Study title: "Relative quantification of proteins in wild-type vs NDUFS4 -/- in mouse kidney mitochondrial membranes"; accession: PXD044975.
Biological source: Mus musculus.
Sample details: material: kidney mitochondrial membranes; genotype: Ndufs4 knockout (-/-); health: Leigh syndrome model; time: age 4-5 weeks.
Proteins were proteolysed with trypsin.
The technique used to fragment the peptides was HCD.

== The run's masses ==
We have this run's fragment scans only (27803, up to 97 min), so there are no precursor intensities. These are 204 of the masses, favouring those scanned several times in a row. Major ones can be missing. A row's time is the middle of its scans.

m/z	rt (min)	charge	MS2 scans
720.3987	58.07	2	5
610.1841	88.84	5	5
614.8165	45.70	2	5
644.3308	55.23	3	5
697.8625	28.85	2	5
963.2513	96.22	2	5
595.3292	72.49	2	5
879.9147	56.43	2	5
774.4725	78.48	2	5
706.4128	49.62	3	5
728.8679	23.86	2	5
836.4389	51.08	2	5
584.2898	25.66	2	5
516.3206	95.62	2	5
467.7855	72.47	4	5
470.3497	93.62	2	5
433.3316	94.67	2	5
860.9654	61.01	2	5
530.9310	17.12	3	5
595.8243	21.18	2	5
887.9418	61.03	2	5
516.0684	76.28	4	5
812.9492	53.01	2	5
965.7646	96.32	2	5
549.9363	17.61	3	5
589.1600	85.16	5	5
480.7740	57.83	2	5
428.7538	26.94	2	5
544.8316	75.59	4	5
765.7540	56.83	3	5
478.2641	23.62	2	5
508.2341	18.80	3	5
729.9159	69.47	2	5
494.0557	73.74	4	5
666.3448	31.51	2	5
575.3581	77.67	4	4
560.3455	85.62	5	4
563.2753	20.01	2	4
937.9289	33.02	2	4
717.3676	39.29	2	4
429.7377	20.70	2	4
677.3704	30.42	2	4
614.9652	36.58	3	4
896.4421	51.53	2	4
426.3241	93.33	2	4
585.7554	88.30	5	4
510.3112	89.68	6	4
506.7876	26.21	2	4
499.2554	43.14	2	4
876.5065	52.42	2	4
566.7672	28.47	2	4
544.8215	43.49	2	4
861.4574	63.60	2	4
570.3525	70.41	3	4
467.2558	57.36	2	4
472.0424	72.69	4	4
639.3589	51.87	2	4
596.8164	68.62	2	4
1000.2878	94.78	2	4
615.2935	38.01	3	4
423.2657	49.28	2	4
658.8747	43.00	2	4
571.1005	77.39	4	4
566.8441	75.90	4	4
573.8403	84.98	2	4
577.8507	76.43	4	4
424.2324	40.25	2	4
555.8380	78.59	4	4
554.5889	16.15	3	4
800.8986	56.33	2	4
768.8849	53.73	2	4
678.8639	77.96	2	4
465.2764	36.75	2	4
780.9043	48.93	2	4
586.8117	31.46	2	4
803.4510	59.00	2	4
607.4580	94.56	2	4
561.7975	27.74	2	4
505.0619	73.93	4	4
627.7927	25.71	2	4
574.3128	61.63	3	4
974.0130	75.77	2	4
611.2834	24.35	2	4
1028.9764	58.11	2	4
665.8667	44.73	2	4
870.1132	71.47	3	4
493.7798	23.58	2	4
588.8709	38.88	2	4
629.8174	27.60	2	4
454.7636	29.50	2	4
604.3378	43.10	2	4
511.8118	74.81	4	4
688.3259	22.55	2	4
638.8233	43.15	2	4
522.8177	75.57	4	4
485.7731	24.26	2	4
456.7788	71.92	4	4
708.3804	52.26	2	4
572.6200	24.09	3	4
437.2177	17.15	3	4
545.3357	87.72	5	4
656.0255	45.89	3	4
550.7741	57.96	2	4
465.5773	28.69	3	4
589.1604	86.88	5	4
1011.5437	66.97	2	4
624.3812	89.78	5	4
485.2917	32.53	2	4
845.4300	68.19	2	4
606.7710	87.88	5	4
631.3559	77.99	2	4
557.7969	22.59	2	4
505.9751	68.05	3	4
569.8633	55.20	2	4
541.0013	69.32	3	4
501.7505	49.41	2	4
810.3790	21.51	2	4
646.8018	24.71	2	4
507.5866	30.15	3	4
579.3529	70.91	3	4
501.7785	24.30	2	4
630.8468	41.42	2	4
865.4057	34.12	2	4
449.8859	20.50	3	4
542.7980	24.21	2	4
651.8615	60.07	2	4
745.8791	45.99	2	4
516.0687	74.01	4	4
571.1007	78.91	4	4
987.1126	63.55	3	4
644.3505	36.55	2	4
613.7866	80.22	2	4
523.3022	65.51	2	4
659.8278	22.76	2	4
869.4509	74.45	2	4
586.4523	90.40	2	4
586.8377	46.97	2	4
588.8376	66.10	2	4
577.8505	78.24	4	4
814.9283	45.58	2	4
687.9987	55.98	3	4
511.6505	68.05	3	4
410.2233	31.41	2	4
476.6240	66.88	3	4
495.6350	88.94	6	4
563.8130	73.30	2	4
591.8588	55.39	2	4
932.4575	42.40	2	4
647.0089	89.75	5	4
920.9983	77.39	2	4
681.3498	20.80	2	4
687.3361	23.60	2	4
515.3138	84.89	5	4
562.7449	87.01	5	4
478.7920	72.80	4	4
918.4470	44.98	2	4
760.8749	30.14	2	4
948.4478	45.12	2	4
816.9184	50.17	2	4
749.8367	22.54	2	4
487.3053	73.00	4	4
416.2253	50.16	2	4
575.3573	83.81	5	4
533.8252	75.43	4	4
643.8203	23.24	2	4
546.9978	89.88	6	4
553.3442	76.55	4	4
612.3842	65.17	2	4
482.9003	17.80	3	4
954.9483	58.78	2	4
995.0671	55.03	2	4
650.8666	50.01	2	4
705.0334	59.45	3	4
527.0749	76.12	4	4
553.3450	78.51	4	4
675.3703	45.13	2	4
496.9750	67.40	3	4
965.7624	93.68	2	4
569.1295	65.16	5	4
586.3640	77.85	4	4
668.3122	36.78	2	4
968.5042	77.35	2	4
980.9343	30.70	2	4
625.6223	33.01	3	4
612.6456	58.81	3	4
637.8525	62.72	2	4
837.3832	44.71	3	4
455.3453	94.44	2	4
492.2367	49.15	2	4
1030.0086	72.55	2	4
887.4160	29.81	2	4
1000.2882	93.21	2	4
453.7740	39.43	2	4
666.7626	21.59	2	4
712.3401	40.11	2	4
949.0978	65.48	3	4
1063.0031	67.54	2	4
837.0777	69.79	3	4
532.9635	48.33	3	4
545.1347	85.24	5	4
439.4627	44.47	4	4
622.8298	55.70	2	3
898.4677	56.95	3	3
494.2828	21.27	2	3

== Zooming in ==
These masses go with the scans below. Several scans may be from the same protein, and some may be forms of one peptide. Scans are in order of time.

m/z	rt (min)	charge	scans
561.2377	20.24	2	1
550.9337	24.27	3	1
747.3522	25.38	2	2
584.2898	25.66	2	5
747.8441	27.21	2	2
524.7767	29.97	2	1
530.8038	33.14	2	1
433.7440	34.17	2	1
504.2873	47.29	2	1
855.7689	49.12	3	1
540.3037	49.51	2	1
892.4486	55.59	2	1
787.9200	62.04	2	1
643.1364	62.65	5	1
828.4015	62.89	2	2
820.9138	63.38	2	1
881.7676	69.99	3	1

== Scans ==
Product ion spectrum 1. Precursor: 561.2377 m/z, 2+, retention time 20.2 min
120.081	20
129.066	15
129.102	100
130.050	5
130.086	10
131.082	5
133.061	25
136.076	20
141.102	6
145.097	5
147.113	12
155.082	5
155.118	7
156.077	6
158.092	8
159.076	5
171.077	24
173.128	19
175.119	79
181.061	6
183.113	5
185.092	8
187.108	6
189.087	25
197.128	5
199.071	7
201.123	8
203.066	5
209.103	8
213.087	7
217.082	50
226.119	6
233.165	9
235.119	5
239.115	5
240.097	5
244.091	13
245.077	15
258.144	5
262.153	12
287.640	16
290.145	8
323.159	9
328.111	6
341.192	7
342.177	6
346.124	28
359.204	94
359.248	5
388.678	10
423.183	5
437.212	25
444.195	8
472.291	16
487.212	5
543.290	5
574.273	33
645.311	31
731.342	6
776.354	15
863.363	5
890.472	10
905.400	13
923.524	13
Marked peaks:
175.119  y1
290.145  y2
437.212  y3
574.273  y4
287.640  y4^2+
645.311  y5
323.159  y5^2+
776.354  y6
388.678  y6^2+
905.400  y7
217.082  b2
346.124  b3
158.092  y1-NH3
444.195  y7-H2O^2+
199.071  b2-H2O
328.111  b3-H2O
189.087  a2
209.103  internal AH
245.077  internal DE
487.212  internal MAHF
120.081  immonium F
Ranked matches:
* TDEMAHFDR (prob. 0.99)

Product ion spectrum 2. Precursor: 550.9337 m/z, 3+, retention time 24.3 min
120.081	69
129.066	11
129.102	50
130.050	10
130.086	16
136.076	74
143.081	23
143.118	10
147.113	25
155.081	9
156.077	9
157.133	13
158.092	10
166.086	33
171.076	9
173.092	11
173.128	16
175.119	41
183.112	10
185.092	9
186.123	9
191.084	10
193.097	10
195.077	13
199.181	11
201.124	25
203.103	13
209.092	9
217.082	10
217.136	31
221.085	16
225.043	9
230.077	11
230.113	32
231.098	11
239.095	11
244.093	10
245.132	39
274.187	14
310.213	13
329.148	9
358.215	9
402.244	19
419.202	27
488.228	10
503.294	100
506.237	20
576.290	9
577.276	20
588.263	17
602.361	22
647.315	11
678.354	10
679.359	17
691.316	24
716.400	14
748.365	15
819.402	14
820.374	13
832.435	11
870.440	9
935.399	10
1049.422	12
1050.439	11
Marked peaks:
175.119  y1
274.187  y2
402.244  y3
503.294  y4
602.361  y5
716.400  y6
419.202  b3
506.237  b4
577.276  b5
691.316  b6
820.374  b7
935.399  b8
1049.422  b9
158.092  y1-NH3
488.228  b4-H2O
329.148  internal DNV
120.081  immonium F
Ranked matches:
* RFN[+0.9840]SANEDNVTQVR (prob. 0.90)

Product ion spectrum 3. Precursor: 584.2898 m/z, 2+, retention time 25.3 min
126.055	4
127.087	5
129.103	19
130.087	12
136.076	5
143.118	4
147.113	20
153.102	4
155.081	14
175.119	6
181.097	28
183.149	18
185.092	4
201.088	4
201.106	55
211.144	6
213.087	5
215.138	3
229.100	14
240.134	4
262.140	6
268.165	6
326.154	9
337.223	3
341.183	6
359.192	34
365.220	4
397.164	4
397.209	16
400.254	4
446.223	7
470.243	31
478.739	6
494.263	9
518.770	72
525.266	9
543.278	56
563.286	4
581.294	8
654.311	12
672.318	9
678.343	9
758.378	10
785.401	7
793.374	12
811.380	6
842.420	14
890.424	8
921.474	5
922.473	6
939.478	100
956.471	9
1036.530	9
Marked peaks:
147.113  y1
262.140  y2
359.192  y3
446.223  y4
543.278  y5
672.318  y6
785.401  y7
842.420  y8
939.478  y9
470.243  y9^2+
1036.530  y10
518.770  y10^2+
229.100  b2
326.154  b3
129.103  y1-H2O
130.087  y1-NH3
341.183  y3-H2O
525.266  y5-H2O
654.311  y6-H2O
921.474  y9-H2O
201.106  a2
127.087  internal PG-CO
155.081  internal PG
185.092  internal PS
213.087  internal PD
268.165  internal PGI
365.220  internal PPGI
397.209  internal PGIE
494.263  internal PPGIE
581.294  internal PGIEPS
922.473  y9-H2O iso1
Ranked matches:
* MPPGIEPSPDK (prob. 0.99)

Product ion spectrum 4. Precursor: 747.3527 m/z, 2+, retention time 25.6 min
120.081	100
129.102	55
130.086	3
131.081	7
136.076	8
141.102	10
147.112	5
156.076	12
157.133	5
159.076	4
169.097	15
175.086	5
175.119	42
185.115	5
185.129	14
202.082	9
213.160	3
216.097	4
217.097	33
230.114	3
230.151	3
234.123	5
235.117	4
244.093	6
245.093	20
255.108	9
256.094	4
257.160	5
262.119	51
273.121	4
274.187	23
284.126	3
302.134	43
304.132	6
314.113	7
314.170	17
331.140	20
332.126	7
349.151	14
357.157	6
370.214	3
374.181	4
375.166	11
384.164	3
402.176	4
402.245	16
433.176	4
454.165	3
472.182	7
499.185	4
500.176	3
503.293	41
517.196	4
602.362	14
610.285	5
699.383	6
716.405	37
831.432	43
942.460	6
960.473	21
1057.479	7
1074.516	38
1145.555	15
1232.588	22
Against scan 2, the neutral mass is about 157.09 Da lighter. Recurring here: scan 2's y1, y2, y3, y4, y5 and y6. Shifted by that mass: that scan's b3 to 262.119 (b2 here), b4 to 349.151 (b3 here).
Marked peaks:
175.119  y1
274.187  y2
402.245  y3
503.293  y4
602.362  y5
716.405  y6
831.432  y7
960.473  y8
1074.516  y9
1145.555  y10
1232.588  y11
262.119  b2
349.151  b3
257.160  y2-NH3
699.383  y6-NH3
942.460  y8-H2O
245.093  b2-NH3
331.140  b3-H2O
332.126  b3-NH3
402.176  b4-H2O
234.123  a2
131.081  internal SA-CO
159.076  internal SA
202.082  internal NS
216.097  internal NE-CO
230.114  internal TQ
244.093  internal NE
255.108  internal NSA-H2O
273.121  internal NSA
120.081  immonium F
Ranked matches:
* FNSANEDNVTQVR (prob. 0.99)

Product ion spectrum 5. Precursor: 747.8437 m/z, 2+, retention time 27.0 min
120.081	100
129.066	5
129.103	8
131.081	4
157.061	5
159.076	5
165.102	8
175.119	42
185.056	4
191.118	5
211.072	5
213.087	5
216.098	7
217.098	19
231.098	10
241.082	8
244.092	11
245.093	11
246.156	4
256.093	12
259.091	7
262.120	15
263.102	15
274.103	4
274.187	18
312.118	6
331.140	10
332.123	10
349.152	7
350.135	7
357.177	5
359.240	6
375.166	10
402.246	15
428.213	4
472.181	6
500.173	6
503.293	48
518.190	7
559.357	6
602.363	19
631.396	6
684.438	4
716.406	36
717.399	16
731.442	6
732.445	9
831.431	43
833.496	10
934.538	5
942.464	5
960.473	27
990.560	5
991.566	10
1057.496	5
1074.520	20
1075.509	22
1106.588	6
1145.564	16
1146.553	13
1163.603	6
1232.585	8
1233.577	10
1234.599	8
Relative to scan 4, this peptide measures about 0.98 Da heavier. Shared peaks include that scan's y4, y5, y6, y7, y8, y9, y10 and y11. Moved by the same mass: scan 4's b2 to 263.102, b3 to 350.135.
Marked peaks:
175.119  y1
274.187  y2
402.246  y3
503.293  y4
602.363  y5
716.406  y6
831.431  y7
960.473  y8
1074.520  y9
1145.564  y10
1232.585  y11
263.102  b2
350.135  b3
942.464  y8-H2O
1057.496  y9-NH3
245.093  b2-H2O
332.123  b3-H2O
518.190  b5-NH3
131.081  internal SA-CO
159.076  internal SA
216.098  internal NE-CO
244.092  internal NE
256.093  internal N[+0.9840]SA-H2O
274.103  internal N[+0.9840]SA
120.081  immonium F
Ranked matches:
* FN[+0.9840]SANEDNVTQVR (prob. 0.60)
* FNSAN[+0.9840]EDNVTQVR (prob. 0.30)

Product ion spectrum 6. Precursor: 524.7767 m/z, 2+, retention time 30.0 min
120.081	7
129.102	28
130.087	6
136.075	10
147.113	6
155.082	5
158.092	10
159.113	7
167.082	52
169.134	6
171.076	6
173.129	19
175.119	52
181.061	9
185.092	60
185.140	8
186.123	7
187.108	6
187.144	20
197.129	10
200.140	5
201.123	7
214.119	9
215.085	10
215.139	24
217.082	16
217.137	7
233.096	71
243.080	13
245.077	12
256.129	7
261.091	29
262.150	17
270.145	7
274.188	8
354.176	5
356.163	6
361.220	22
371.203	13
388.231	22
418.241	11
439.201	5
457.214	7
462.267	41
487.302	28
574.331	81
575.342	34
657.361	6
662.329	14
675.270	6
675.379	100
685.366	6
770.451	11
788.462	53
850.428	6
Marked peaks:
175.119  y1
274.188  y2
388.231  y3
487.302  y4
574.331  y5
675.379  y6
788.462  y7
261.091  b2
158.092  y1-NH3
371.203  y3-NH3
770.451  y7-H2O
243.080  b2-H2O
356.163  b3-H2O
457.214  b4-H2O
233.096  a2
159.113  internal SV-CO
186.123  internal VN-CO
187.108  internal SV
187.144  internal LT-CO
197.129  internal LT-H2O
214.119  internal VN
215.139  internal LT
Ranked matches:
* EMLTSVNVR (prob. 0.99)

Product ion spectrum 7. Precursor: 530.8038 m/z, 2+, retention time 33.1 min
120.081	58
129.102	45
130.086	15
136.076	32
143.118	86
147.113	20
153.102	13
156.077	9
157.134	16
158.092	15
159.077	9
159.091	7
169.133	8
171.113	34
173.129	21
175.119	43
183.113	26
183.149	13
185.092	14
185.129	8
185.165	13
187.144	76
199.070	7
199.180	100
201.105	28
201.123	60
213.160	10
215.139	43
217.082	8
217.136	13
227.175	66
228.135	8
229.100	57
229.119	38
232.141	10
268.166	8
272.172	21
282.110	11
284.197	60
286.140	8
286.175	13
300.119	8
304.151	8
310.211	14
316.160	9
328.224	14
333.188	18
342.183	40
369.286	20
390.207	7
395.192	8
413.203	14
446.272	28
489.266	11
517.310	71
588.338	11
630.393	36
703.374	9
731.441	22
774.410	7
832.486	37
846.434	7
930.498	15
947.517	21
Marked peaks:
175.119  y1
232.141  y2
333.188  y3
446.272  y4
517.310  y5
630.393  y6
731.441  y7
832.486  y8
947.517  y9
229.119  b2
158.092  y1-NH3
316.160  y3-NH3
930.498  y9-NH3
413.203  b4-H2O
201.123  a2
268.166  internal TLA-H2O
286.175  internal TLA
Ranked matches:
* IDTTLAITGR (prob. 0.99)

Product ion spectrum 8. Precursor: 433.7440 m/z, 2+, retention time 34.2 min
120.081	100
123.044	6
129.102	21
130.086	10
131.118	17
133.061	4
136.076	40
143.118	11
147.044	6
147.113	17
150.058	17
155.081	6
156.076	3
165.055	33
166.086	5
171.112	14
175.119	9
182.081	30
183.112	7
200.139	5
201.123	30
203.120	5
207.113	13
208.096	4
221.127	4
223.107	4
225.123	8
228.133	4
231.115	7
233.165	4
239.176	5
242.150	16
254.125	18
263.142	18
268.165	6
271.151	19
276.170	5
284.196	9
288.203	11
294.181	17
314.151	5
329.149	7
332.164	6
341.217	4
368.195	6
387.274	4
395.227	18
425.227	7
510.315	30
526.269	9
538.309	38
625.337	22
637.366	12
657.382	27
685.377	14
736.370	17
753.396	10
Marked peaks:
147.113  y1
294.181  y2
395.227  y3
526.269  y4
625.337  y5
753.396  y6
242.150  b2
341.217  b3
129.102  y1-H2O
130.086  y1-NH3
276.170  y2-H2O
736.370  y6-NH3
368.195  y6-H2O^2+
225.123  b2-NH3
425.227  precursor-NH3^2+
314.151  internal VMT-H2O
332.164  internal VMT
120.081  immonium F
Ranked matches:
* IQVMTFK (prob. 0.99)

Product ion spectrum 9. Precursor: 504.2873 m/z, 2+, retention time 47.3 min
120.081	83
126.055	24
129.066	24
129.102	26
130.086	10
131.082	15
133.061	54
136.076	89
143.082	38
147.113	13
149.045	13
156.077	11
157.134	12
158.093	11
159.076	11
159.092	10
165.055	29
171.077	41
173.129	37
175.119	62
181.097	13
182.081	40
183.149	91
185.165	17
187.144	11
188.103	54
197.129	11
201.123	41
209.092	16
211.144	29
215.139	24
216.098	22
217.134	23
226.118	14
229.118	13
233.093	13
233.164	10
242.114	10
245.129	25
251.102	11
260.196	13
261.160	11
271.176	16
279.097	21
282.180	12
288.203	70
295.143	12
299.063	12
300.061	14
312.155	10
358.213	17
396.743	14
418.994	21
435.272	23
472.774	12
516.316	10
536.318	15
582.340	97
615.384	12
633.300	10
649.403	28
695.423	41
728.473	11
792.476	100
Marked peaks:
175.119  y1
288.203  y2
435.272  y3
582.340  y4
695.423  y5
792.476  y6
396.743  y6^2+
216.098  b2
158.093  y1-NH3
271.176  y2-NH3
295.143  b3-H2O
188.103  a2
358.213  internal PIF
120.081  immonium F
Ranked matches:
* NTPIFFIR (prob. 0.99)

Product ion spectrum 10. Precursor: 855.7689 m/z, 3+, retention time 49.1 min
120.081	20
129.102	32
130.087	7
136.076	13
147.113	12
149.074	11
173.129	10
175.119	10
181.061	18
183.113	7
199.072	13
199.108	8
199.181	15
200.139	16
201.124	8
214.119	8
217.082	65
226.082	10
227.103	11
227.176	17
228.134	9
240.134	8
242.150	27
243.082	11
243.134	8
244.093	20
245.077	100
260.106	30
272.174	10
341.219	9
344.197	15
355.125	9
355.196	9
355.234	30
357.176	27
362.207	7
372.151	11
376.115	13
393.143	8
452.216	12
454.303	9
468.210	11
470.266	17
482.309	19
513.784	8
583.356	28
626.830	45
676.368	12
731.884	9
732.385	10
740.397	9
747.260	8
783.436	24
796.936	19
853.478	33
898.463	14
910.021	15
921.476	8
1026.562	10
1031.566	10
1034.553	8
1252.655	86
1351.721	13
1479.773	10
Marked peaks:
175.119  y1
272.174  y2
482.309  y4
583.356  y5
783.436  y7
898.463  y8
1026.562  y9
513.784  y9^2+
1252.655  y11
626.830  y11^2+
1351.721  y12
676.368  y12^2+
1479.773  y13
740.397  y13^2+
796.936  y14^2+
853.478  y15^2+
910.021  y16^2+
1031.566  y18^2+
245.077  b2
376.115  b3
747.260  b6
731.884  y13-NH3^2+
217.082  a2
199.108  internal TP
199.181  internal IL-CO
200.139  internal QV-CO
226.082  internal NE-H2O
227.103  internal PE
227.176  internal IL
228.134  internal QV
242.150  internal IQ
243.134  internal EI
244.093  internal NE
260.106  internal MQ
341.219  internal IQV
355.196  internal PEK
355.234  internal LIQ
357.176  internal NEI
372.151  internal QNE
454.303  internal LIQV
732.385  y13-NH3^2+ iso1
Ranked matches:
* DEMQNEILIQVPEKDAETPLPR (prob. 0.99)

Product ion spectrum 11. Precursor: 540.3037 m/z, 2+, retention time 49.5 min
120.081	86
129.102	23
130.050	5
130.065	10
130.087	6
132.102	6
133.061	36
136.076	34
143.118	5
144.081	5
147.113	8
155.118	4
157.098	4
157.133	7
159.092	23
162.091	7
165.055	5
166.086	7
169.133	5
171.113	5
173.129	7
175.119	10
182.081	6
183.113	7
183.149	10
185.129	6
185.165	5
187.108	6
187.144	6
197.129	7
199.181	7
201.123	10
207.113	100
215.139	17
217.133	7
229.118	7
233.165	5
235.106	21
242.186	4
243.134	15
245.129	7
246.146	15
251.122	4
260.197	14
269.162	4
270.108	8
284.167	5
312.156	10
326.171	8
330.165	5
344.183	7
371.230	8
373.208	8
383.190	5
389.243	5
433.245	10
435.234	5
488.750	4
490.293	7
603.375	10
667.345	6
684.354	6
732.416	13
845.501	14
Marked peaks:
147.113  y1
260.197  y2
389.243  y3
490.293  y4
603.375  y5
732.416  y6
845.501  y7
235.106  b2
129.102  y1-H2O
130.087  y1-NH3
242.186  y2-H2O
371.230  y3-H2O
207.113  a2
326.171  internal ELT-H2O
344.183  internal ELT
120.081  immonium F
Ranked matches:
* SFLELTELK (prob. 0.99)

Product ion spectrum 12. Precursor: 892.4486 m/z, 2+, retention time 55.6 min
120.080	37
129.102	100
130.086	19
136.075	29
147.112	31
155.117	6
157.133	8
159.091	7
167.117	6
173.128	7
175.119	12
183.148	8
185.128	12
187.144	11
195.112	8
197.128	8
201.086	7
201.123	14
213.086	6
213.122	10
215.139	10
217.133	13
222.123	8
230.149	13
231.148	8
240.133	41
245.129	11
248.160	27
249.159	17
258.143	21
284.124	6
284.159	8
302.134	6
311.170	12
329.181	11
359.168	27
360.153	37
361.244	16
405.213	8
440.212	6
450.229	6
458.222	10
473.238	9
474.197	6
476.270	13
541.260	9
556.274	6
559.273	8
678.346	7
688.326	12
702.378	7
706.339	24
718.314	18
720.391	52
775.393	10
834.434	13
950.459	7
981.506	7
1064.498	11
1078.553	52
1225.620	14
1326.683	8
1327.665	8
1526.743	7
Marked peaks:
147.112  y1
248.160  y2
361.244  y3
476.270  y4
720.391  y6
834.434  y7
981.506  y8
1078.553  y9
1225.620  y10
1526.743  y13
258.143  b2
329.181  b3
458.222  b4
559.273  b5
706.339  b6
950.459  b8
1064.498  b9
129.102  y1-H2O
130.086  y1-NH3
702.378  y6-H2O
240.133  b2-H2O
311.170  b3-H2O
440.212  b4-H2O
541.260  b5-H2O
688.326  b6-H2O
230.149  a2
678.346  a6
187.144  internal LT-CO
197.128  internal LT-H2O
201.086  internal EA
215.139  internal LT
217.133  internal FP-CO
245.129  internal FP
284.124  internal AET-H2O
302.134  internal AET
359.168  internal PFN
360.153  internal PFD
473.238  internal PFDL
474.197  internal NPFD
718.314  internal PFNPFD
120.080  immonium F
Ranked matches:
* KEAETFPFNPFDLTK (prob. 0.99)

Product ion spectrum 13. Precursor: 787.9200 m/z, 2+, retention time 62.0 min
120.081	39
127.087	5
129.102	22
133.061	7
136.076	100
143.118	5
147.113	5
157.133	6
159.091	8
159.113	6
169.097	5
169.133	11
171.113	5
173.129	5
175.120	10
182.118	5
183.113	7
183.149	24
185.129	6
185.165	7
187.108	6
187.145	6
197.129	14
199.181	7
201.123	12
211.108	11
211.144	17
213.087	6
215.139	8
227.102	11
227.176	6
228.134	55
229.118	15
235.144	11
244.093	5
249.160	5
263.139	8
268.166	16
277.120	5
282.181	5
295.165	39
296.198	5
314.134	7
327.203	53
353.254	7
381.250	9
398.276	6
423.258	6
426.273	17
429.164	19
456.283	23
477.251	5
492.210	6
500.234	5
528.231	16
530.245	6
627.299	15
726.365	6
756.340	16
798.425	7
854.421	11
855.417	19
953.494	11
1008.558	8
Marked peaks:
295.165  y2
228.134  b2
327.203  b3
426.273  b4
854.421  b8
953.494  b9
211.108  b2-NH3
398.276  a4
296.198  internal VVP
314.134  internal PES
429.164  internal PESD
528.231  internal PESDV
627.299  internal PESDVV
136.076  immonium Y
Ranked matches:
* VQVVPESDVVEVYL (prob. 0.85)
* another sequence or form (prob. 0.15)

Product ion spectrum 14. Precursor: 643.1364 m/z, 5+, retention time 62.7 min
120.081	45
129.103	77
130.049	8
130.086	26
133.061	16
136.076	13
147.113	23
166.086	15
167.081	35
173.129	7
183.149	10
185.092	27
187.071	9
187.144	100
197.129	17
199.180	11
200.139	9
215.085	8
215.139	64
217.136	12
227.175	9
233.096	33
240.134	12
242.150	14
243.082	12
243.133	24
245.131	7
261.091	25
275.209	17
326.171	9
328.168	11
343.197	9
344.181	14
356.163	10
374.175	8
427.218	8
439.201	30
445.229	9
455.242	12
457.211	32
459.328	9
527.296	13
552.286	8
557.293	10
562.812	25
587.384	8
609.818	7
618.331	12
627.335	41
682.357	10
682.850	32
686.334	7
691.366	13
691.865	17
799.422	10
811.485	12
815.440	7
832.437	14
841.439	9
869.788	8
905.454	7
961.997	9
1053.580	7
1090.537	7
Marked peaks:
147.113  y1
275.209  y2
459.328  y4
587.384  y5
242.150  y6^3+
811.485  y7
1053.580  y9
527.296  y9^2+
562.812  y10^2+
627.335  y11^2+
691.366  y12^2+
905.454  y16^2+
961.997  y17^2+
832.437  y22^3+
261.091  b2
374.175  b3
129.103  y1-H2O
130.086  y1-NH3
618.331  y11-H2O^2+
682.357  y12-H2O^2+
682.850  y12-NH3^2+
243.082  b2-H2O
356.163  b3-H2O
457.211  b4-H2O
233.096  a2
326.171  internal TLE-H2O
344.181  internal TLE
445.229  internal TLET
691.865  y12^2+ iso1
Ranked matches:
* EMITLETTLEKLEGELQEANQSHQALKK (prob. 0.99)

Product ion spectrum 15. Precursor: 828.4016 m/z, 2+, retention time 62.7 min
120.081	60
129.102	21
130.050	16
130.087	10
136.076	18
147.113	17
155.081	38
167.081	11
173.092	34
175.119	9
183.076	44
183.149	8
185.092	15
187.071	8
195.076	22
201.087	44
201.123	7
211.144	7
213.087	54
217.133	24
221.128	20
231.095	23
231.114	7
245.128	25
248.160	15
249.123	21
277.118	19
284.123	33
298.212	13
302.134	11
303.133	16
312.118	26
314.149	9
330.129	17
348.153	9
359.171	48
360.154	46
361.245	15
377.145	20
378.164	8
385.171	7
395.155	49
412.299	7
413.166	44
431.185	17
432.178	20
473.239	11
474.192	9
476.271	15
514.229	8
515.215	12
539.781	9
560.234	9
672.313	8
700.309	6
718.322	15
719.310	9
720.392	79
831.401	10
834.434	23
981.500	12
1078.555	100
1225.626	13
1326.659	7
Relative to scan 12, the neutral mass is about 128.09 Da lighter. Recurring here: scan 12's y2, y3, y4, y6, y7, y8, y9 and y10. Moved by the same mass: scan 12's b3 to 201.087 (b2 here), b4 to 330.129 (b3 here).
Marked peaks:
147.113  y1
248.160  y2
361.245  y3
476.271  y4
720.392  y6
834.434  y7
981.500  y8
1078.555  y9
539.781  y9^2+
1225.626  y10
201.087  b2
330.129  b3
129.102  y1-H2O
130.087  y1-NH3
183.076  b2-H2O
312.118  b3-H2O
413.166  b4-H2O
560.234  b5-H2O
173.092  a2
302.134  a3
217.133  internal FP-CO
221.128  internal TF-CO
231.114  internal TF-H2O
245.128  internal FP
249.123  internal TF
359.171  internal PFN
360.154  internal PFD
378.164  internal ETF
473.239  internal PFDL
718.322  internal PFNPFD
120.081  immonium F
Ranked matches:
* EAETFPFNPFDLTK (prob. 0.99)

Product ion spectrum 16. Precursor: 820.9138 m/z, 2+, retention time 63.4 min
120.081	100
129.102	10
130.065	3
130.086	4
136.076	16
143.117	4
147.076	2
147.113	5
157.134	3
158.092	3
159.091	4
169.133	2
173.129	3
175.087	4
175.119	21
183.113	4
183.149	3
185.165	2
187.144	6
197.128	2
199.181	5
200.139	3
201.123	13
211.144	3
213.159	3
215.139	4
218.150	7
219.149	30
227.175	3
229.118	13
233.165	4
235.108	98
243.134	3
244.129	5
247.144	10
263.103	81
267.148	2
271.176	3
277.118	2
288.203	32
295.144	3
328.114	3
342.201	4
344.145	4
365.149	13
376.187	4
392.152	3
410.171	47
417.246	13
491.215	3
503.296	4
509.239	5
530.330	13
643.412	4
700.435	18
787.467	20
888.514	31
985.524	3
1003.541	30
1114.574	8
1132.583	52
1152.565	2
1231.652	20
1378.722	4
Marked peaks:
175.119  y1
288.203  y2
417.246  y3
530.330  y4
643.412  y5
700.435  y6
787.467  y7
888.514  y8
1003.541  y9
1132.583  y10
1231.652  y11
1378.722  y12
263.103  b2
410.171  b3
509.239  b4
158.092  y1-NH3
271.176  y2-NH3
985.524  y9-H2O
1114.574  y10-H2O
235.108  a2
199.181  internal LL-CO
201.123  internal VE-CO
215.139  internal LE-CO
219.149  internal FV-CO
227.175  internal LL
229.118  internal VE
243.134  internal LE
247.144  internal FV
267.148  internal FF-CO
295.144  internal FF
344.145  internal VED
376.187  internal FVE
491.215  internal FVED
120.081  immonium F
Ranked matches:
* DFFVEDTSGLLELR (prob. 0.99)

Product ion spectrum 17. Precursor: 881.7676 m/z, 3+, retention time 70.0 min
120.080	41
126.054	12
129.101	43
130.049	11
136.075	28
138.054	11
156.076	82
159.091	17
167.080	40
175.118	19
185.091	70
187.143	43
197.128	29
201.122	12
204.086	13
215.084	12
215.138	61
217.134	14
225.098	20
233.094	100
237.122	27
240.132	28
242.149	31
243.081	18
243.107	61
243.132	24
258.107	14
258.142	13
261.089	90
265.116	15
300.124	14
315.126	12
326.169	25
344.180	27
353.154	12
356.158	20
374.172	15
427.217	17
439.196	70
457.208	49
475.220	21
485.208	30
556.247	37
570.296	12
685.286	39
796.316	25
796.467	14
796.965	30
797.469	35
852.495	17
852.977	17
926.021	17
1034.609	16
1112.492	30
Against scan 14, this peptide measures about 568.36 Da lighter. Recurring here: that scan's b2 and b3. Shifted by that mass: scan 14's y9 to 485.208 (y4 here).
Marked peaks:
156.076  y1
243.107  y2
485.208  y4
556.247  y5
685.286  y6
1112.492  y10
261.089  b2
374.172  b3
475.220  b4
225.098  y2-H2O
353.154  y3-H2O
796.316  y7-NH3
243.081  b2-H2O
356.158  b3-H2O
457.208  b4-H2O
570.296  b5-H2O
233.094  a2
187.143  internal IT-CO
197.128  internal IT-H2O
215.138  internal IT
240.132  internal EK-H2O
242.149  internal LQ
243.132  internal LE
258.107  internal QE
258.142  internal EK
315.126  internal EAN
326.169  internal TLE-H2O
344.180  internal TLE
Ranked matches:
* EMITLETTLEKLEGELQEANQSH (prob. 0.90)

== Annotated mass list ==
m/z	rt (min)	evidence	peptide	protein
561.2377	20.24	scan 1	TDEMAHFDR	Cat
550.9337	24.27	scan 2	RFN[+0.9840]SANEDNVTQVR	Cat
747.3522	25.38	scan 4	FNSANEDNVTQVR	Cat
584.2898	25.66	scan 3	MPPGIEPSPDK	Cat
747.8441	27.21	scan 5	FN[+0.9840]SANEDNVTQVR (site uncertain)	Cat
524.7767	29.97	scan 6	EMLTSVNVR	Atp6v0a4
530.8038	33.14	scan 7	IDTTLAITGR	Timm8b
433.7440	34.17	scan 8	IQVMTFK	Cat
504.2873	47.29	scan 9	NTPIFFIR	Cat
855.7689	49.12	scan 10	DEMQNEILIQVPEKDAETPLPR	Atp6v0a4
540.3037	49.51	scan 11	SFLELTELK	Atp6v0a4
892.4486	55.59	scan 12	KEAETFPFNPFDLTK	Cat
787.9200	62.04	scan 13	VQVVPESDVVEVYL	Spg7
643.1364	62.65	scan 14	EMITLETTLEKLEGELQEANQSHQALKK	Atp6v0a4
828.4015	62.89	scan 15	EAETFPFNPFDLTK	Cat
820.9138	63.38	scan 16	DFFVEDTSGLLELR	Atp6v0a4
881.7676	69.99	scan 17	EMITLETTLEKLEGELQEANQSH	Atp6v0a4

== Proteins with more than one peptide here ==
- Scans 1, 2, 3, 4, 5, 8, 9, 12 and 15: 8 peptides of Catalase (Cat, P24270). These scans cover residues 58-66, 149-156, 281-301, 339-349 and 431-444 of its 527 residues.
- Scans 6, 10, 11, 14, 16 and 17: 6 peptides of V-type proton ATPase 116 kDa subunit a 4 (Atp6v0a4, Q920R6). These scans cover residues 70-128, 147-160 and 258-266 of its 833 residues.